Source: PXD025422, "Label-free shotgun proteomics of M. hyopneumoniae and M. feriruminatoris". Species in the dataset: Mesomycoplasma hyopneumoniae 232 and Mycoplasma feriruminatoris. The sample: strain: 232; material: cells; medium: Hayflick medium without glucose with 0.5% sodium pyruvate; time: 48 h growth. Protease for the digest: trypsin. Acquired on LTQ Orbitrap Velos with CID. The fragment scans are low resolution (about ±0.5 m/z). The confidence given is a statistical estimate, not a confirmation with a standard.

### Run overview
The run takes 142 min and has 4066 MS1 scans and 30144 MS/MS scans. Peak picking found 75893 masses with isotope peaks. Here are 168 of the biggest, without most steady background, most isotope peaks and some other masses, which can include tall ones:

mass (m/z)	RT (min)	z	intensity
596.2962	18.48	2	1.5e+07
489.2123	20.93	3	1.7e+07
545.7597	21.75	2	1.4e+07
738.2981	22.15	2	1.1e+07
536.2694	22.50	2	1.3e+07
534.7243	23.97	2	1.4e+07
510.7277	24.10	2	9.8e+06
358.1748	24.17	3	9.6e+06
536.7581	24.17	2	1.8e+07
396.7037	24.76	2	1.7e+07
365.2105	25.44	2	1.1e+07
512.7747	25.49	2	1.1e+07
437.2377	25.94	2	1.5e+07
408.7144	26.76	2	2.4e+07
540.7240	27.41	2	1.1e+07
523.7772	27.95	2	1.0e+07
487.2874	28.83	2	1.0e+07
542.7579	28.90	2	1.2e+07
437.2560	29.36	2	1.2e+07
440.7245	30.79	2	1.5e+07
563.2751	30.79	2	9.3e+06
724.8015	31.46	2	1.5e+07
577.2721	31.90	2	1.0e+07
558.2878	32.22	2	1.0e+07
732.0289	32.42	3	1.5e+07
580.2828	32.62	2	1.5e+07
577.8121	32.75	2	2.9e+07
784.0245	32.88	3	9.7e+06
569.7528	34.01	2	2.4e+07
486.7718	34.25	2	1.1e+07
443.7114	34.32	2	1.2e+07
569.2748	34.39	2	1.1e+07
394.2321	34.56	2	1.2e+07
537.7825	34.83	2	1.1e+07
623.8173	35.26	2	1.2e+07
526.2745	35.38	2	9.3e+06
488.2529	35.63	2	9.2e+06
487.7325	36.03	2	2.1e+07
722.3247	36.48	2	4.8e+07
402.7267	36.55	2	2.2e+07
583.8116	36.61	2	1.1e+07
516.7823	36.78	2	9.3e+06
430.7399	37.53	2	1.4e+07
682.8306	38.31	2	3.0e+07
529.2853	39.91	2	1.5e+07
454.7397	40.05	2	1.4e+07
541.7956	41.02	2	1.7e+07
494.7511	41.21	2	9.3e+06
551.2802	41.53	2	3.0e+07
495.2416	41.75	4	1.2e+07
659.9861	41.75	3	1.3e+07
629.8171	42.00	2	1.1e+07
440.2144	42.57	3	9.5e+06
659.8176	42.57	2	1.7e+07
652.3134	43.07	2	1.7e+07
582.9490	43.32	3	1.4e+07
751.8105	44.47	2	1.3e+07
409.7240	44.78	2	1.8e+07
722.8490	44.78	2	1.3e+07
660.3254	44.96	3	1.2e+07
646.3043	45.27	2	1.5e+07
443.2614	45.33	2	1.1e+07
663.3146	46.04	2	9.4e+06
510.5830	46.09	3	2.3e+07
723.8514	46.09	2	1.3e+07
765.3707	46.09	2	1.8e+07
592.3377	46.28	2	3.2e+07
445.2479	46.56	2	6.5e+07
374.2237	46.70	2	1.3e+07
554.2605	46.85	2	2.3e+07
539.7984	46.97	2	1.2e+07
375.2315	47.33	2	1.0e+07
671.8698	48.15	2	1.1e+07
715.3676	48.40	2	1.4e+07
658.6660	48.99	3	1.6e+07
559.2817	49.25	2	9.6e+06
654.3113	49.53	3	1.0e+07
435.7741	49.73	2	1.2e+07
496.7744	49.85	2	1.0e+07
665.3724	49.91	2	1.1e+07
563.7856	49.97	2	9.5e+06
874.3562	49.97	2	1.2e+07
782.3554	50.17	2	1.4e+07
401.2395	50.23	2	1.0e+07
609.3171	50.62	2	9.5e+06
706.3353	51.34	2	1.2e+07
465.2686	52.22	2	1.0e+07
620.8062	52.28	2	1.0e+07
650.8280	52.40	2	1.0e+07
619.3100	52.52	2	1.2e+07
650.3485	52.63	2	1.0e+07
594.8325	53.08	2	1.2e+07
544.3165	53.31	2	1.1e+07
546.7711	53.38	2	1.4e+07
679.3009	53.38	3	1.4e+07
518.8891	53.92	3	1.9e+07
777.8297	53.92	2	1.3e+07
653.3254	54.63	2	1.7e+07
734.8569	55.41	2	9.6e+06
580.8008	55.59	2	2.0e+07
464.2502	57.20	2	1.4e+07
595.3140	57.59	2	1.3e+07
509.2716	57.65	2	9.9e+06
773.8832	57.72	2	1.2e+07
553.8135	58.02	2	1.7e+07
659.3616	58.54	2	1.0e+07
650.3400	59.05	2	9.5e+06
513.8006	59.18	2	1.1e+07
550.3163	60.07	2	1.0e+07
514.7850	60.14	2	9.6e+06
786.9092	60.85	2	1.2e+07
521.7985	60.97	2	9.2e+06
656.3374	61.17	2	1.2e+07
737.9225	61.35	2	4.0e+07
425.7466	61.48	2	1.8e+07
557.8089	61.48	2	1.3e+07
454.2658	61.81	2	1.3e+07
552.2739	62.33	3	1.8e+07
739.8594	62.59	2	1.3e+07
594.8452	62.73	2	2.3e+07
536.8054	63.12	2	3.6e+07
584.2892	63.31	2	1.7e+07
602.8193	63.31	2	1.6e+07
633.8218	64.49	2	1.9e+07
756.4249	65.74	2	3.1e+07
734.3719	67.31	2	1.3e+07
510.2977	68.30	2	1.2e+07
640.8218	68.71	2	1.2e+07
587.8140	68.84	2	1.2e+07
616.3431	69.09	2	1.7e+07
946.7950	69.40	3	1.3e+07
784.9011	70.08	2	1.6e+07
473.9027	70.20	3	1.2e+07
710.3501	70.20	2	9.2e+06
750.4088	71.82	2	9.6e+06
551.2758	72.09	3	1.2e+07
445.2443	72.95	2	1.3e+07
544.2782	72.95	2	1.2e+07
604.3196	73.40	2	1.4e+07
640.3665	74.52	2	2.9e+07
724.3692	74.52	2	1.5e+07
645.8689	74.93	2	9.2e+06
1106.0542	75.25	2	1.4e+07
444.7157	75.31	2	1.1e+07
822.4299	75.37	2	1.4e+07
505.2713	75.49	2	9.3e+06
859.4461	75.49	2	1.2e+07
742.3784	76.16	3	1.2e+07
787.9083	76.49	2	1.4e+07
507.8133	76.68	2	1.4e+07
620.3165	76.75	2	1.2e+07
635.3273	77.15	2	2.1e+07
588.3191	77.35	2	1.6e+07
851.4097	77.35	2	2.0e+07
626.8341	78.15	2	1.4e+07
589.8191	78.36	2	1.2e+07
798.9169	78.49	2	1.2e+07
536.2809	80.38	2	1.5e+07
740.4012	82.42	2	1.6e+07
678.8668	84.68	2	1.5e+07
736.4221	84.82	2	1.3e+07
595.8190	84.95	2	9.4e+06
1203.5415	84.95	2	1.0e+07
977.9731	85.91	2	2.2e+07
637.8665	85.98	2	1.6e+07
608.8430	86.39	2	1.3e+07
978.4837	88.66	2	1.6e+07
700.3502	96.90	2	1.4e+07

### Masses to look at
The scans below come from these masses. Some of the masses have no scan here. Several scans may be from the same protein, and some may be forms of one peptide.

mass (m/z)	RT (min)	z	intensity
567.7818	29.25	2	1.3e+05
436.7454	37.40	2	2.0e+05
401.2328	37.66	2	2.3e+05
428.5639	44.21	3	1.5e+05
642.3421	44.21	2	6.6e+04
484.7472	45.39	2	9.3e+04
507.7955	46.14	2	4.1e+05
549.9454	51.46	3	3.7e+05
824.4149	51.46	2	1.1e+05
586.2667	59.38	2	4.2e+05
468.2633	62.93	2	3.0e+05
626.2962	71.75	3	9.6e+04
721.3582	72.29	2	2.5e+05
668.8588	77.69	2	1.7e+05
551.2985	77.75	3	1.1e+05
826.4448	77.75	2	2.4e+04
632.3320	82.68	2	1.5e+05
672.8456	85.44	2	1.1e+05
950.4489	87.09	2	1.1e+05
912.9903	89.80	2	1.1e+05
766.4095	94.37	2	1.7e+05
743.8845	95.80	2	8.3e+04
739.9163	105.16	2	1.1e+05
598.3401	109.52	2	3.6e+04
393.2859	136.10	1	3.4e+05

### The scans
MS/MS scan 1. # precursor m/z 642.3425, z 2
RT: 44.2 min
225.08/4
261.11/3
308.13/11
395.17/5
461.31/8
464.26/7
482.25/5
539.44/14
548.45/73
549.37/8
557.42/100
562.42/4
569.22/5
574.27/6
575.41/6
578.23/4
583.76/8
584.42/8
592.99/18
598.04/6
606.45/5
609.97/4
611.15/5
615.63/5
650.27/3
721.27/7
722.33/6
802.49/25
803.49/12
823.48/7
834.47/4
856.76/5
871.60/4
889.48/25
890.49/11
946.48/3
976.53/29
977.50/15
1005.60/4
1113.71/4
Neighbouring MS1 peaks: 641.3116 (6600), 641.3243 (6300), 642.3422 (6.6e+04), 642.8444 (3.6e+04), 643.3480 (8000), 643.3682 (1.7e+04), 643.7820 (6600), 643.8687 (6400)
Ion assignments: 261.11 = y2 +NK | 461.31 = y4 +SL | 574.27 = y5 +L | 802.49 = y7 +PM | 889.48 = y8 +S | 976.53 = y9 +S | 1113.71 = y10 +H | 557.42 = y10 2+ | 592.99 = y11 2+ +A | 308.13 = b3 +VAH | 395.17 = b4 +S | 482.25 = b5 +S | 823.48 = b8 +PML | 871.60 = y8-H2O | 548.45 = y10-H2O 2+ | 464.26 = b5-H2O | 1005.60 = b10-H2O | 803.49 = y7 iso1 | 890.49 = y8 iso1 | 977.50 = y9 iso1
Candidate: VAHSSPMLSLNK
Confidence in the match: near certain

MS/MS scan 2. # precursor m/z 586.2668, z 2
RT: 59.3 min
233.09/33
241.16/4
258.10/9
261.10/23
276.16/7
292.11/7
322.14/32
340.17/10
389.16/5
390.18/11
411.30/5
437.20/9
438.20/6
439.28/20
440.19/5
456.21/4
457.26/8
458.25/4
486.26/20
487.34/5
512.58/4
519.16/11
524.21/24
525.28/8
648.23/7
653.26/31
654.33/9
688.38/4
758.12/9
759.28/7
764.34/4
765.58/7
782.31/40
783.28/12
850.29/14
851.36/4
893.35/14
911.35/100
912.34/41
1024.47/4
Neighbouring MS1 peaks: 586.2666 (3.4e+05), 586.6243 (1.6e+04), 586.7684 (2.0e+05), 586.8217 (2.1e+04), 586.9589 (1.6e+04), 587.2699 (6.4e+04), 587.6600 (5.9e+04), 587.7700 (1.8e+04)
Ion assignments: 322.14 = y2 +FR | 437.20 = y3 +D | 524.21 = y4 +S | 653.26 = y5 +E | 782.31 = y6 +E | 911.35 = y7 +E | 456.21 = y7 2+ | 1024.47 = y8 +L | 261.10 = b2 +FL | 390.18 = b3 +E | 519.16 = b4 +E | 648.23 = b5 +E | 850.29 = b7 +SD | 764.34 = y6-H2O | 893.35 = y7-H2O | 233.09 = a2 | 525.28 = y4 iso1 | 654.33 = y5 iso1 | 783.28 = y6 iso1 | 851.36 = b7 iso1 | 912.34 = y7 iso1
Candidate: FLEEESDFR
Confidence in the match: near certain

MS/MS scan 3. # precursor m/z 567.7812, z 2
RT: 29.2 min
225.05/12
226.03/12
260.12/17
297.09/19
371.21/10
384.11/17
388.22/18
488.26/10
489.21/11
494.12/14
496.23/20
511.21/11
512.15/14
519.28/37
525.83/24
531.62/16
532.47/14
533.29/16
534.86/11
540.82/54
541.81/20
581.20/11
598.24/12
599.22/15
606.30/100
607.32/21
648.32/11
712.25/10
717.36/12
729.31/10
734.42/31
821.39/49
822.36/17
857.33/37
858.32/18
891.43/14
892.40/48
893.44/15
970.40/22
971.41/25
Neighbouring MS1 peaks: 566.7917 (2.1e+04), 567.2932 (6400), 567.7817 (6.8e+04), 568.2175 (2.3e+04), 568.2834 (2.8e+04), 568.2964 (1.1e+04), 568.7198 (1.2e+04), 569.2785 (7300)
Ion assignments: 260.12 = y2 +IK | 388.22 = y3 +Q | 519.28 = y4 +M | 606.30 = y5 +S | 734.42 = y6 +Q | 821.39 = y7 +S | 892.40 = y8 +A | 371.21 = y3-NH3 | 717.36 = y6-NH3 | 225.05 = b2-H2O | 297.09 = b3-NH3 | 384.11 = b4-NH3 | 511.21 = b5-H2O | 512.15 = b5-NH3 | 598.24 = b6-H2O | 599.22 = b6-NH3 | 729.31 = b7-H2O | 857.33 = b8-H2O | 970.40 = b9-H2O | 971.41 = b9-NH3 | 607.32 = y5 iso1 | 822.36 = y7 iso1 | 893.44 = y8 iso1
Candidate: QNASQSMQIK
Confidence in the match: near certain

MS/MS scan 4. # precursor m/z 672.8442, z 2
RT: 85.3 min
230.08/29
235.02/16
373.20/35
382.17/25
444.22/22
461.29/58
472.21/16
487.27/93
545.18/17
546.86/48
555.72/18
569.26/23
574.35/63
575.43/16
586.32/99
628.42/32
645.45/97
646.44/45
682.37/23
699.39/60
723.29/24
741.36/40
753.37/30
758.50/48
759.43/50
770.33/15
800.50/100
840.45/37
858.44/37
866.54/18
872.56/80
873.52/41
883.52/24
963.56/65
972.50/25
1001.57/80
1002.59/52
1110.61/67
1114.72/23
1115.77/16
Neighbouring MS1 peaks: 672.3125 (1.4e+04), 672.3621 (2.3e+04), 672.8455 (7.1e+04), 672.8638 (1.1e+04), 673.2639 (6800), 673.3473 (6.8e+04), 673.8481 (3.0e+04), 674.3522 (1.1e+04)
Ion assignments: 373.20 = y3 +PEK | 487.27 = y4 +N | 586.32 = y5 +V | 699.39 = y6 +L | 800.50 = y7 +T | 963.56 = y8 +Y | 1110.61 = y9 +F | 555.72 = y9 2+ | 235.02 = b2 +SF | 382.17 = b3 +F | 545.18 = b4 +Y | 759.43 = b6 +TL | 858.44 = b7 +V | 972.50 = b8 +N | 569.26 = y5-NH3 | 682.37 = y6-NH3 | 741.36 = b6-H2O | 840.45 = b7-H2O
Candidate: SFFYTLVNPEK
Confidence in the match: near certain

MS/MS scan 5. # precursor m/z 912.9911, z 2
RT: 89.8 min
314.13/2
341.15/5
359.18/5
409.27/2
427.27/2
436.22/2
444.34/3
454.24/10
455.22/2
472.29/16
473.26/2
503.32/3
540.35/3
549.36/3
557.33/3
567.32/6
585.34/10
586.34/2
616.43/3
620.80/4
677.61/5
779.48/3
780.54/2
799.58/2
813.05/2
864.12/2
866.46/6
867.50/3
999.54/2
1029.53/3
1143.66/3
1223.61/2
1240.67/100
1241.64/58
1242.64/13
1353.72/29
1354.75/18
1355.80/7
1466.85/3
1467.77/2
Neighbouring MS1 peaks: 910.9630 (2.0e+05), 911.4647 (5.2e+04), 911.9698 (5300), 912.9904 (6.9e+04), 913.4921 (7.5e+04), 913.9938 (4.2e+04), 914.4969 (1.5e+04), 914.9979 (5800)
Ion assignments: 503.32 = y4 | 616.43 = y5 +I | 866.46 = y7 +SY | 1143.66 = y9 +NY | 1240.67 = y10 +P | 620.80 = y10 2+ | 1353.72 = y11 +L | 677.61 = y11 2+ | 1466.85 = y12 +I | 813.05 = y14 2+ +SA | 359.18 = b4 | 472.29 = b5 +I | 585.34 = b6 +L | 1223.61 = y10-NH3 | 341.15 = b4-H2O | 454.24 = b5-H2O | 567.32 = b6-H2O | 444.34 = a5 | 557.33 = a6 | 473.26 = b5 iso1 | 586.34 = b6 iso1 | 867.50 = y7 iso1 | 1241.64 = y10 iso1 | 1354.75 = y11 iso1 | 1467.77 = y12 iso1
Candidate: ISSAILPNYSYIENLK
Confidence in the match: near certain

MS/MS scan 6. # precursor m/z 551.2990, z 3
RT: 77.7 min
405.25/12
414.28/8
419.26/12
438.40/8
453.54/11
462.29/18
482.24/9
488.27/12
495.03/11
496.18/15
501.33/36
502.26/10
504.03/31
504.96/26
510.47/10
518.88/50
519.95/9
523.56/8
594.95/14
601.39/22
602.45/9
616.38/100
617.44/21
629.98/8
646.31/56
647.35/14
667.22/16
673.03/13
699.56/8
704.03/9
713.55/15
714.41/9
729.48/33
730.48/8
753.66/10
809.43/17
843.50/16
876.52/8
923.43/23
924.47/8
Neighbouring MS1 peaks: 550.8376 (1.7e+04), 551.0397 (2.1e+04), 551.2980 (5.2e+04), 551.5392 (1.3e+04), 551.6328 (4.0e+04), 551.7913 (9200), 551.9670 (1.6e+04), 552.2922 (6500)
Ion assignments: 501.33 = y5 | 616.38 = y6 +D | 729.48 = y7 +I | 843.50 = y8 +N | 504.03 = y9 2+ +Y | 419.26 = b3 +RDF | 646.31 = b5 +LN | 809.43 = b6 +Y | 405.25 = b6 2+ | 923.43 = b7 +N | 462.29 = b7 2+ | 518.88 = b8 2+ +I | 704.03 = b12 2+ | 753.66 = b13 2+ +V | 502.26 = y5 iso1 | 647.35 = b5 iso1 | 730.48 = y7 iso1 | 924.47 = b7 iso1
Candidate: RDFLNYNIDGVVVK
Confidence in the match: near certain

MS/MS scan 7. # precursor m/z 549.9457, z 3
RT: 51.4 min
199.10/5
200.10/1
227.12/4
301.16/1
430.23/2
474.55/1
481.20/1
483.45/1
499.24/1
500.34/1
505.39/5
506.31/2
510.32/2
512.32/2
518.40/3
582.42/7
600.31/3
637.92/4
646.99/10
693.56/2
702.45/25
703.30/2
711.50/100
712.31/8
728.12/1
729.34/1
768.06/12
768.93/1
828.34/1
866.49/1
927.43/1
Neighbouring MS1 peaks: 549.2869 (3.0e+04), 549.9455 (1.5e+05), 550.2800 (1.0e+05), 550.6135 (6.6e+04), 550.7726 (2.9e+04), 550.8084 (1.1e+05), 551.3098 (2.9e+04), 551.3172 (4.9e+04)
Ion assignments: 582.42 = y11 2+ | 646.99 = y12 2+ +E | 711.50 = y13 2+ +E | 768.06 = y14 2+ +I | 227.12 = b2 +II | 430.23 = y4-H2O | 637.92 = y12-H2O 2+ | 702.45 = y13-H2O 2+ | 199.10 = a2
Candidate: IIEESGASFHESLTK
Confidence in the match: near certain

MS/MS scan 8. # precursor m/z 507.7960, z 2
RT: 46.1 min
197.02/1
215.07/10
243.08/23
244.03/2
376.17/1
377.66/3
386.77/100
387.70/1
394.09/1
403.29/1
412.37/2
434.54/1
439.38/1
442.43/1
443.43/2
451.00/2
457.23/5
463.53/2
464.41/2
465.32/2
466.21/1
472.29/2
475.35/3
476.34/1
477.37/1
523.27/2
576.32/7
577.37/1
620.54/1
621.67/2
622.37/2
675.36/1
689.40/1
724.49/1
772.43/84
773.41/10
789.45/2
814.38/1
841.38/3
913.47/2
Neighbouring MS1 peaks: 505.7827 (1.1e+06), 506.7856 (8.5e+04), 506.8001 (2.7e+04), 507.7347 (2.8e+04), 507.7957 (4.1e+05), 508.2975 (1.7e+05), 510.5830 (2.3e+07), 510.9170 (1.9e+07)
Ion assignments: 475.35 = y5 | 576.32 = y6 +T | 772.43 = y8 +PV | 386.77 = y8 2+ | 243.08 = b2 +IE | 457.23 = y5-H2O | 377.66 = y8-H2O 2+ | 215.07 = a2 | 476.34 = y5 iso1 | 577.37 = y6 iso1 | 773.41 = y8 iso1
Candidate: IEPVTLAGSK
Confidence in the match: very likely

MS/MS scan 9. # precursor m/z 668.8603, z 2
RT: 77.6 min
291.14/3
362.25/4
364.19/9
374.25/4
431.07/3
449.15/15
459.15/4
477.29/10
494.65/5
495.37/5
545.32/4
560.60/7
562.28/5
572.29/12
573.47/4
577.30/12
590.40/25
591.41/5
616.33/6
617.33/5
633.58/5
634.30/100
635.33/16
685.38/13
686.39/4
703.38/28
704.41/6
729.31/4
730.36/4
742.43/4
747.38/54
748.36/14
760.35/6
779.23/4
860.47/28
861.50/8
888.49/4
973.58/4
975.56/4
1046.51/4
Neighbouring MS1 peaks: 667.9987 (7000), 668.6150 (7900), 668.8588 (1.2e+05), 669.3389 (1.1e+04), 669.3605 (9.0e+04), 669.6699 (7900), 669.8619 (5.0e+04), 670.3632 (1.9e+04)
Ion assignments: 291.14 = y3 +GSK | 362.25 = y4 +A | 449.15 = y5 +S | 577.30 = y6 +Q | 634.30 = y7 +G | 747.38 = y8 +L | 374.25 = y8 2+ | 860.47 = y9 +L | 973.58 = y10 +L | 364.19 = b3 +TDF | 477.29 = b4 +L | 590.40 = b5 +L | 703.38 = b6 +L | 760.35 = b7 +G | 888.49 = b8 +Q | 975.56 = b9 +S | 1046.51 = b10 +A | 616.33 = y7-H2O | 729.31 = y8-H2O | 459.15 = b4-H2O | 572.29 = b5-H2O | 685.38 = b6-H2O | 742.43 = b7-H2O | 562.28 = a5 | 573.47 = b5-H2O iso1 | 591.41 = b5 iso1 | 635.33 = y7 iso1 | 704.41 = b6 iso1 | 748.36 = y8 iso1 | 861.50 = y9 iso1
Candidate: TDFLLLGQSAGSK
Confidence in the match: near certain

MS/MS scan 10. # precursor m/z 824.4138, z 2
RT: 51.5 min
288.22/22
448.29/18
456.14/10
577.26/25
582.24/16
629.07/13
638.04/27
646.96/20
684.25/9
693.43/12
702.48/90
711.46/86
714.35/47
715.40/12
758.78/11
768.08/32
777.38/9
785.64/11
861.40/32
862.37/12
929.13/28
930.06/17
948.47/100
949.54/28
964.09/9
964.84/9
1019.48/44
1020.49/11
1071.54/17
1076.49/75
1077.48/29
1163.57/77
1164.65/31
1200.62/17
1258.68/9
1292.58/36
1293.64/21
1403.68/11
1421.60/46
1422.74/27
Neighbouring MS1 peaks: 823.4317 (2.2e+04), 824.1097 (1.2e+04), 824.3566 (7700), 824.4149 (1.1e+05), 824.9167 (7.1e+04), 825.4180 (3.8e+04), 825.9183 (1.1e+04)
Same neutral mass as scan 7, in a different charge state and at about the same time. Recurring here: scan 7's y11 2+, y12 2+, y13 2+ and y14 2+.
Ion assignments: 448.29 = y4 | 577.26 = y5 +E | 714.35 = y6 +H | 861.40 = y7 +F | 948.47 = y8 +S | 1019.48 = y9 +A | 1076.49 = y10 +G | 1163.57 = y11 +S | 582.24 = y11 2+ | 1292.58 = y12 +E | 646.96 = y12 2+ | 1421.60 = y13 +E | 711.46 = y13 2+ | 768.08 = y14 2+ +I | 1071.54 = b10 | 1200.62 = b11 +E | 1403.68 = y13-H2O | 702.48 = y13-H2O 2+ | 715.40 = y6 iso1 | 862.37 = y7 iso1 | 949.54 = y8 iso1 | 1020.49 = y9 iso1 | 1077.48 = y10 iso1 | 1164.65 = y11 iso1 | 1293.64 = y12 iso1 | 1422.74 = y13 iso1
Candidate: IIEESGASFHESLTK
Confidence in the match: near certain

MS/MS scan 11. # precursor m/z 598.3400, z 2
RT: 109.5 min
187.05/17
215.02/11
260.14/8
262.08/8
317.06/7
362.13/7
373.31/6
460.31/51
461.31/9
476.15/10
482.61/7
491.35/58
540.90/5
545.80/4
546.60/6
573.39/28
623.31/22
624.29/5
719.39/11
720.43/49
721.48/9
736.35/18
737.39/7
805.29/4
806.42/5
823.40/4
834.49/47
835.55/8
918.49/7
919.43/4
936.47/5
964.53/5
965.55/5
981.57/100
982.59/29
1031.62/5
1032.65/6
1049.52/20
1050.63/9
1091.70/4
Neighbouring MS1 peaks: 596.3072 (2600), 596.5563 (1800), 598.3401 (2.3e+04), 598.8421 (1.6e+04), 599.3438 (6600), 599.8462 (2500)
Ion assignments: 260.14 = y2 +IK | 373.31 = y3 +I | 460.31 = y4 +S | 573.39 = y5 +I | 720.43 = y6 +F | 834.49 = y7 +N | 981.57 = y8 +F | 491.35 = y8 2+ | 540.90 = y9 2+ +V | 215.02 = b2 +DV | 362.13 = b3 +F | 476.15 = b4 +N | 623.31 = b5 +F | 736.35 = b6 +I | 823.40 = b7 +S | 936.47 = b8 +I | 1049.52 = b9 +I | 964.53 = y8-NH3 | 719.39 = b6-NH3 | 805.29 = b7-H2O | 806.42 = b7-NH3 | 918.49 = b8-H2O | 1031.62 = b9-H2O | 1032.65 = b9-NH3 | 187.05 = a2 | 461.31 = y4 iso1 | 624.29 = b5 iso1 | 721.48 = y6 iso1 | 737.39 = b6 iso1 | 835.55 = y7 iso1 | 982.59 = y8 iso1 | 1050.63 = b9 iso1
Candidate: DVFNFISIIK
Confidence in the match: near certain

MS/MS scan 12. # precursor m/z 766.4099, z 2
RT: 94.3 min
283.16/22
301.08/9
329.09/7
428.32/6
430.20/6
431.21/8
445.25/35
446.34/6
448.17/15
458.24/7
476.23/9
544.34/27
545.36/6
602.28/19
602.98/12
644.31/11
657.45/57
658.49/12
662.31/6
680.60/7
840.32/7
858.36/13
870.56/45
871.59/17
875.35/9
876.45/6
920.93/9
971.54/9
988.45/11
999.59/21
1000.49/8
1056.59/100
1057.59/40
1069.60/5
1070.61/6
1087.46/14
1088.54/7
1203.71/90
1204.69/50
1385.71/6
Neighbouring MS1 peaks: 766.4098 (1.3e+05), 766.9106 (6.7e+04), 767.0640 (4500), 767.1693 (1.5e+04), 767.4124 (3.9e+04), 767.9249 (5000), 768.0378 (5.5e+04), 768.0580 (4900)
Ion assignments: 445.25 = y4 | 544.34 = y5 +V | 657.45 = y6 +L | 870.56 = y8 +NV | 999.59 = y9 +E | 1056.59 = y10 +G | 1203.71 = y11 +F | 602.28 = y11 2+ | 680.60 = y13 2+ +GV | 329.09 = b4 | 476.23 = b5 +F | 662.31 = b7 +GE | 875.35 = b9 +NV | 988.45 = b10 +L | 1087.46 = b11 +V | 1385.71 = b14 +NAL | 428.32 = y4-NH3 | 458.24 = b5-H2O | 644.31 = b7-H2O | 858.36 = b9-NH3 | 971.54 = b10-NH3 | 1069.60 = b11-H2O | 1070.61 = b11-NH3 | 301.08 = a4 | 448.17 = a5 | 446.34 = y4 iso1 | 545.36 = y5 iso1 | 658.49 = y6 iso1 | 871.59 = y8 iso1 | 876.45 = b9 iso1 | 1000.49 = y9 iso1 | 1057.59 = y10 iso1 | 1088.54 = b11 iso1 | 1204.69 = y11 iso1
Candidate: GDGVFGENVLVNALK
Confidence in the match: near certain

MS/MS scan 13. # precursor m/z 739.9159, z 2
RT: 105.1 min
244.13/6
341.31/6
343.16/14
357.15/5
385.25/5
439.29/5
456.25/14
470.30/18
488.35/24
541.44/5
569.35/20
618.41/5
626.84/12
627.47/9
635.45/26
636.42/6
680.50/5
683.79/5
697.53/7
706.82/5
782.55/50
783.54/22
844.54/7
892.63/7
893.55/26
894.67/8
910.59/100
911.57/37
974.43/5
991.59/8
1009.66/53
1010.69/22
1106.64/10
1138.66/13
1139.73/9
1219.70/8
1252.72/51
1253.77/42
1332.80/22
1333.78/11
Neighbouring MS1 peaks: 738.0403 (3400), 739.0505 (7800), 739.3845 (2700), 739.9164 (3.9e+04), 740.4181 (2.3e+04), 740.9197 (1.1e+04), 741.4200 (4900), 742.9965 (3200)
Ion assignments: 488.35 = y4 | 635.45 = y5 +F | 782.55 = y6 +F | 910.59 = y7 +Q | 456.25 = y7 2+ | 1009.66 = y8 +V | 1138.66 = y9 +E | 1252.72 = y10 +N | 626.84 = y10 2+ | 341.31 = b3 +IIN | 470.30 = b4 +E | 569.35 = b5 +V | 697.53 = b6 +Q | 844.54 = b7 +F | 1106.64 = b9 +FD | 1219.70 = b10 +L | 1332.80 = b11 +I | 618.41 = y5-NH3 | 892.63 = y7-H2O | 893.55 = y7-NH3 | 680.50 = b6-NH3 | 974.43 = b8-NH3 | 541.44 = a5 | 636.42 = y5 iso1 | 783.54 = y6 iso1 | 894.67 = y7-NH3 iso1 | 911.57 = y7 iso1 | 1010.69 = y8 iso1 | 1139.73 = y9 iso1 | 1253.77 = y10 iso1 | 1333.78 = b11 iso1
Candidate: IINEVQFFDLIK
Confidence in the match: near certain

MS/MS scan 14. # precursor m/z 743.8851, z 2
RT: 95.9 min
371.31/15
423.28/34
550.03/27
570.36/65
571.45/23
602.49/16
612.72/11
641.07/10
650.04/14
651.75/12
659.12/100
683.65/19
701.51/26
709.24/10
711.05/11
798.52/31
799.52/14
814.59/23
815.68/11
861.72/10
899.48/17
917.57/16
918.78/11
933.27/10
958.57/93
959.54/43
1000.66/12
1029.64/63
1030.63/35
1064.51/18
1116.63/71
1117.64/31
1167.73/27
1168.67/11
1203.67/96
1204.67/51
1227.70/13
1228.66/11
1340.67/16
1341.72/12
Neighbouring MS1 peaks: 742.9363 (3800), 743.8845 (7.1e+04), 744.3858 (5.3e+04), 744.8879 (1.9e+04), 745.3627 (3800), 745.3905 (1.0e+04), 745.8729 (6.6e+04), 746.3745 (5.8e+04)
Ion assignments: 423.28 = y3 +YLK | 570.36 = y4 +F | 683.65 = y5 +I | 798.52 = y6 +D | 958.57 = y7 +C(cam) | 1029.64 = y8 +A | 1116.63 = y9 +S | 1203.67 = y10 +S | 602.49 = y10 2+ | 659.12 = y11 2+ +I | 371.31 = b4 | 917.57 = b9 | 1064.51 = b10 +F | 1227.70 = b11 +Y | 1340.67 = b12 +L | 550.03 = y9-H2O 2+ | 650.04 = y11-H2O 2+ | 899.48 = b9-H2O | 571.45 = y4 iso1 | 799.52 = y6 iso1 | 959.54 = y7 iso1 | 1030.63 = y8 iso1 | 1117.64 = y9 iso1 | 1204.67 = y10 iso1 | 1228.66 = b11 iso1 | 1341.72 = b12 iso1
Candidate: GLISSAC(cam)DIFYLK
Confidence in the match: near certain

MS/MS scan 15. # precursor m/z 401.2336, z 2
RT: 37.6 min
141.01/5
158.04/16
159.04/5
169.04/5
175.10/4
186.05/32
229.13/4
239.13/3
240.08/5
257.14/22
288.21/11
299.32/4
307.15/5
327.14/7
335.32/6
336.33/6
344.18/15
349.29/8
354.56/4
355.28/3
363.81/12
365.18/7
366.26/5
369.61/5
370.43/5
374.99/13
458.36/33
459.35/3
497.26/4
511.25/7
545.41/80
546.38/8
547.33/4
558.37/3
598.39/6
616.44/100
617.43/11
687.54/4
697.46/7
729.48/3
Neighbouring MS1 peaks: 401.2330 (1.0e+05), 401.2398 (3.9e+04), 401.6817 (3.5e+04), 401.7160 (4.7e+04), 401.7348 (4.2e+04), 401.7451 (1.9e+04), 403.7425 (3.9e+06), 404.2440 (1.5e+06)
Ion assignments: 175.10 = y1 +R | 288.21 = y2 +L | 458.36 = y4 +GI | 545.41 = y5 +S | 616.44 = y6 +A | 687.54 = y7 +A | 186.05 = b2 +NA | 257.14 = b3 +A | 344.18 = b4 +S | 598.39 = y6-H2O | 169.04 = b2-NH3 | 239.13 = b3-H2O | 240.08 = b3-NH3 | 327.14 = b4-NH3 | 497.26 = b6-NH3 | 229.13 = a3 | 158.04 = a2 or y1-NH3 | 459.35 = y4 iso1 | 546.38 = y5 iso1 | 617.43 = y6 iso1
Candidate: NAASGILR
Confidence in the match: near certain

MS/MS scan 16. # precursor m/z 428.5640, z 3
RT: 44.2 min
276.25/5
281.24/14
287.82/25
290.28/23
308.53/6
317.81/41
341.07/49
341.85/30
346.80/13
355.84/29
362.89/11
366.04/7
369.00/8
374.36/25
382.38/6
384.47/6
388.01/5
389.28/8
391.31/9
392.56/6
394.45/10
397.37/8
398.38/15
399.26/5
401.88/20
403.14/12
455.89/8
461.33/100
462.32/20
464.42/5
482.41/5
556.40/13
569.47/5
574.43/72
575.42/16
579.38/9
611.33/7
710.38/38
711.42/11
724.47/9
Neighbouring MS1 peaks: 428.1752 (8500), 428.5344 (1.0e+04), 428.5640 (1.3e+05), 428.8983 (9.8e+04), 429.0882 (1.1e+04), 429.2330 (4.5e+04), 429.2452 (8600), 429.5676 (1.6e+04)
The same neutral mass as scan 1, in a different charge state and at about the same time. The peaks in common include scan 1's b5, y4 and y5.
Ion assignments: 374.36 = y3 +LNK | 461.33 = y4 +S | 574.43 = y5 +L | 287.82 = y5 2+ | 401.88 = y7 2+ +PM | 482.41 = b5 | 579.38 = b6 +P | 710.38 = b7 +M | 355.84 = b7 2+ | 455.89 = b9 2+ +LS | 569.47 = b11 2+ +LN | 556.40 = y5-H2O | 281.24 = b6-H2O 2+ | 346.80 = b7-H2O 2+ | 290.28 = b6 2+ or b3-H2O | 462.32 = y4 iso1 | 575.42 = y5 iso1 | 711.42 = b7 iso1
Candidate: VAHSSPMLSLNK
Confidence in the match: near certain

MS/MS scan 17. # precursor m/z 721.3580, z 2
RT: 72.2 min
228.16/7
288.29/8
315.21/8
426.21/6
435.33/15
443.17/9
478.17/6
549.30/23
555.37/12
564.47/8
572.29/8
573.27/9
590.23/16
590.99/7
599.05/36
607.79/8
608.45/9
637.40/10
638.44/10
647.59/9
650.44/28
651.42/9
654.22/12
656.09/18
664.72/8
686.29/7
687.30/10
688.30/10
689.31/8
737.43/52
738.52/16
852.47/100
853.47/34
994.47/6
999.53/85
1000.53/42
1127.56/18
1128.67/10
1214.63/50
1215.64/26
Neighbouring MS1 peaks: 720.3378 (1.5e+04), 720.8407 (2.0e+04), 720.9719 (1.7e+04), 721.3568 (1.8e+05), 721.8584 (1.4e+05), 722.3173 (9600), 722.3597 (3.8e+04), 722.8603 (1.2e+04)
Ion assignments: 288.29 = y2 +LR | 435.33 = y3 +F | 549.30 = y4 +N | 650.44 = y5 +T | 737.43 = y6 +S | 852.47 = y7 +D | 999.53 = y8 +F | 1127.56 = y9 +Q | 564.47 = y9 2+ | 1214.63 = y10 +S | 607.79 = y10 2+ | 664.72 = y11 2+ +N | 228.16 = b2 +IN | 315.21 = b3 +S | 443.17 = b4 +Q | 590.23 = b5 +F | 555.37 = y9-H2O 2+ | 599.05 = y10-H2O 2+ | 656.09 = y11-H2O 2+ | 426.21 = b4-NH3 | 572.29 = b5-H2O | 573.27 = b5-NH3 | 687.30 = b6-H2O | 651.42 = y5 iso1 | 738.52 = y6 iso1 | 853.47 = y7 iso1 | 1000.53 = y8 iso1 | 1128.67 = y9 iso1 | 1215.64 = y10 iso1
Candidate: INSQFDSTNFLR
Confidence in the match: near certain

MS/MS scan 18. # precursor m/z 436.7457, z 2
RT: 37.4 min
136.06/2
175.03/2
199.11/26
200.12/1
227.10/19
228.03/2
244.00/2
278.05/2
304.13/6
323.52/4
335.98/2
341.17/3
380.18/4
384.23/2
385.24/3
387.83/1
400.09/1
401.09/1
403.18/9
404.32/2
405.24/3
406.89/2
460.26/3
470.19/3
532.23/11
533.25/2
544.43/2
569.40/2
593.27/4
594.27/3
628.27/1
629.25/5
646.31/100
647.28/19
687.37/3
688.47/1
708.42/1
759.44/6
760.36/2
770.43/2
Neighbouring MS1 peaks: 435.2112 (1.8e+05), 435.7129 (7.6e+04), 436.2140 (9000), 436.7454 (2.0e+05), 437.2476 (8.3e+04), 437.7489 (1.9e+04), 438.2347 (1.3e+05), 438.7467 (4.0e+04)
Ion assignments: 175.03 = y1 +R | 304.13 = y2 +E | 403.18 = y3 +V | 532.23 = y4 +E | 646.31 = y5 +N | 759.44 = y6 +L | 380.18 = y6 2+ | 227.10 = b2 +LL | 341.17 = b3 +N | 470.19 = b4 +E | 385.24 = y3-H2O | 629.25 = y5-NH3 | 199.11 = a2 | 404.32 = y3 iso1 | 533.25 = y4 iso1 | 647.28 = y5 iso1 | 760.36 = y6 iso1
Candidate: LLNEVER
Confidence in the match: near certain

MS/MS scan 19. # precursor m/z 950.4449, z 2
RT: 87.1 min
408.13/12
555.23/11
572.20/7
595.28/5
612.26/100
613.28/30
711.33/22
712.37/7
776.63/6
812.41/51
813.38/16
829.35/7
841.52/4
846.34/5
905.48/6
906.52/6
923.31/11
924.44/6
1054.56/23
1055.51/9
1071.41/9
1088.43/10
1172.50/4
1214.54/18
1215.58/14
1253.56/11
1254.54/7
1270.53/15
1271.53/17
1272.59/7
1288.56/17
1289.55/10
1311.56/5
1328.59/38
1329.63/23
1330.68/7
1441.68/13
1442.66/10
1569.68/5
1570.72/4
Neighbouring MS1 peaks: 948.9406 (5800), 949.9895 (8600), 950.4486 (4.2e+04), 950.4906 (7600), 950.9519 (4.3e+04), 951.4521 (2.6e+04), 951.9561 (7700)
Ion assignments: 408.13 = y3 +NFK | 612.26 = y5 +GF | 711.33 = y6 +V | 812.41 = y7 +T | 1054.56 = y9 +LE | 1214.54 = y10 +C(cam) | 1328.59 = y11 +N | 1441.68 = y12 +L | 1569.68 = y13 +Q | 572.20 = b5 | 846.34 = b7 +NC(cam) | 1088.43 = b9 +LE | 1288.56 = b11 +TV | 595.28 = y5-NH3 | 1311.56 = y11-NH3 | 829.35 = b7-NH3 | 1071.41 = b9-NH3 | 1172.50 = b10-NH3 | 1270.53 = b11-H2O | 1271.53 = b11-NH3 | 555.23 = y4 or b5-NH3 | 613.28 = y5 iso1 | 712.37 = y6 iso1 | 813.38 = y7 iso1 | 1055.51 = y9 iso1 | 1215.58 = y10 iso1 | 1272.59 = b11-NH3 iso1 | 1289.55 = b11 iso1 | 1329.63 = y11 iso1 | 1442.66 = y12 iso1 | 1570.72 = y13 iso1
Candidate: NSEQLNC(cam)LETVGFNFK
Confidence in the match: near certain

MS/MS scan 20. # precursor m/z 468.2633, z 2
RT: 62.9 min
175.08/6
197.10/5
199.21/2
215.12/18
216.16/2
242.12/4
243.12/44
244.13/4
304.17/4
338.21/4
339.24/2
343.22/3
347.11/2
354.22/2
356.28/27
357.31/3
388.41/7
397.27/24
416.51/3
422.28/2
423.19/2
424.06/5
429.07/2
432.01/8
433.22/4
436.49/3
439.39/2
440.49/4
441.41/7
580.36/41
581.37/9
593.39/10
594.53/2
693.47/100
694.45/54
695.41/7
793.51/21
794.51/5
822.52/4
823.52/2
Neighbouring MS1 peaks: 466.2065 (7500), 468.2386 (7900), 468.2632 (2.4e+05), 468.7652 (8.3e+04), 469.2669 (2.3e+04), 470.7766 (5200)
Ion assignments: 175.08 = y1 +R | 304.17 = y2 +E | 580.36 = y4 +IY | 693.47 = y5 +L | 822.52 = y6 +E | 243.12 = b2 +LE | 356.28 = b3 +L | 338.21 = b3-H2O | 215.12 = a2 | 441.41 = a4 | 357.31 = b3 iso1 | 581.37 = y4 iso1 | 694.45 = y5 iso1 | 823.52 = y6 iso1
Candidate: LELIYER
Confidence in the match: likely

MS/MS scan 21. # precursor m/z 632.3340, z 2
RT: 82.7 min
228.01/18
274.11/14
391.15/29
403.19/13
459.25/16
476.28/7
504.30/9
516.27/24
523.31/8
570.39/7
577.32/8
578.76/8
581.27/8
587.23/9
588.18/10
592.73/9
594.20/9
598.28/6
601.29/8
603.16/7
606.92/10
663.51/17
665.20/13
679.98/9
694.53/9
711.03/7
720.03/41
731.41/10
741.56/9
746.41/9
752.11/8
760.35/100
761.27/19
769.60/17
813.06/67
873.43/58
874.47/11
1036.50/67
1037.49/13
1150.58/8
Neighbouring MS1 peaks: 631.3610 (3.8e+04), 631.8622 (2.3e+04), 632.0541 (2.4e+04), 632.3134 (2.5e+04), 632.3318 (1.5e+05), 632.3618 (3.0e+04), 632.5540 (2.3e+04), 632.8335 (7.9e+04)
Ion assignments: 274.11 = y2 +VR | 403.19 = y3 +E | 516.27 = y4 +L | 760.35 = y6 +ED | 873.43 = y7 +L | 1036.50 = y8 +Y | 1150.58 = y9 +N | 228.01 = b2 +IN | 391.15 = b3 +Y | 504.30 = b4 +L | 476.28 = a4 | 761.27 = y6 iso1 | 874.47 = y7 iso1 | 1037.49 = y8 iso1
Candidate: INYLEDLEVR
Confidence in the match: near certain

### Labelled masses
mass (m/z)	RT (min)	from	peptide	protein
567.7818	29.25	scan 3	QNASQSMQIK	ligA
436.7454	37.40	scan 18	LLNEVER	ligA
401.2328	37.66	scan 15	NAASGILR	ligA
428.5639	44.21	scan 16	VAHSSPMLSLNK	ligA
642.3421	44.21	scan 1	VAHSSPMLSLNK	ligA
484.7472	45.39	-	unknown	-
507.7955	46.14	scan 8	IEPVTLAGSK	ligA
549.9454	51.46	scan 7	IIEESGASFHESLTK	ligA
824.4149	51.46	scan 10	IIEESGASFHESLTK	ligA
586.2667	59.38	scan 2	FLEEESDFR	ligA
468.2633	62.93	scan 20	LELIYER (uncertain)	ligA, if the peptide is right
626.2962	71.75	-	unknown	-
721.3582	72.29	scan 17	INSQFDSTNFLR	ligA
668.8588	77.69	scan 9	TDFLLLGQSAGSK	ligA
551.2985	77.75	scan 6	RDFLNYNIDGVVVK	ligA
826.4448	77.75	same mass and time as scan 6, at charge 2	RDFLNYNIDGVVVK	ligA
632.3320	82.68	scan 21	INYLEDLEVR	ligA
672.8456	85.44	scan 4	SFFYTLVNPEK	ligA
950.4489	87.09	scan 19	NSEQLNC(cam)LETVGFNFK	ligA
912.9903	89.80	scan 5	ISSAILPNYSYIENLK	ligA
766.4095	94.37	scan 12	GDGVFGENVLVNALK	ligA
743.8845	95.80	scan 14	GLISSAC(cam)DIFYLK	ligA
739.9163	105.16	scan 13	IINEVQFFDLIK	ligA
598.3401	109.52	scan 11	DVFNFISIIK	ligA
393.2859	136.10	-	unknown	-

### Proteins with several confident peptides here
- Scans 1, 2, 3, 4, 5, 6, 7, 8, 9, 10, 11, 12, 13, 14, 15, 16, 17, 18, 19 and 21: 18 peptides of DNA ligase (ligA, Q601T8, Mesomycoplasma hyopneumoniae). These scans cover residues 80-91, 141-155, 165-174, 199-206, 222-230, 234-244, 247-258, 276-285, 288-301, 354-379, 473-485, 505-514, 519-525, 592-607, 637-651, 653-665 and 676-687 of its 692 residues. Scan 20 may belong here too.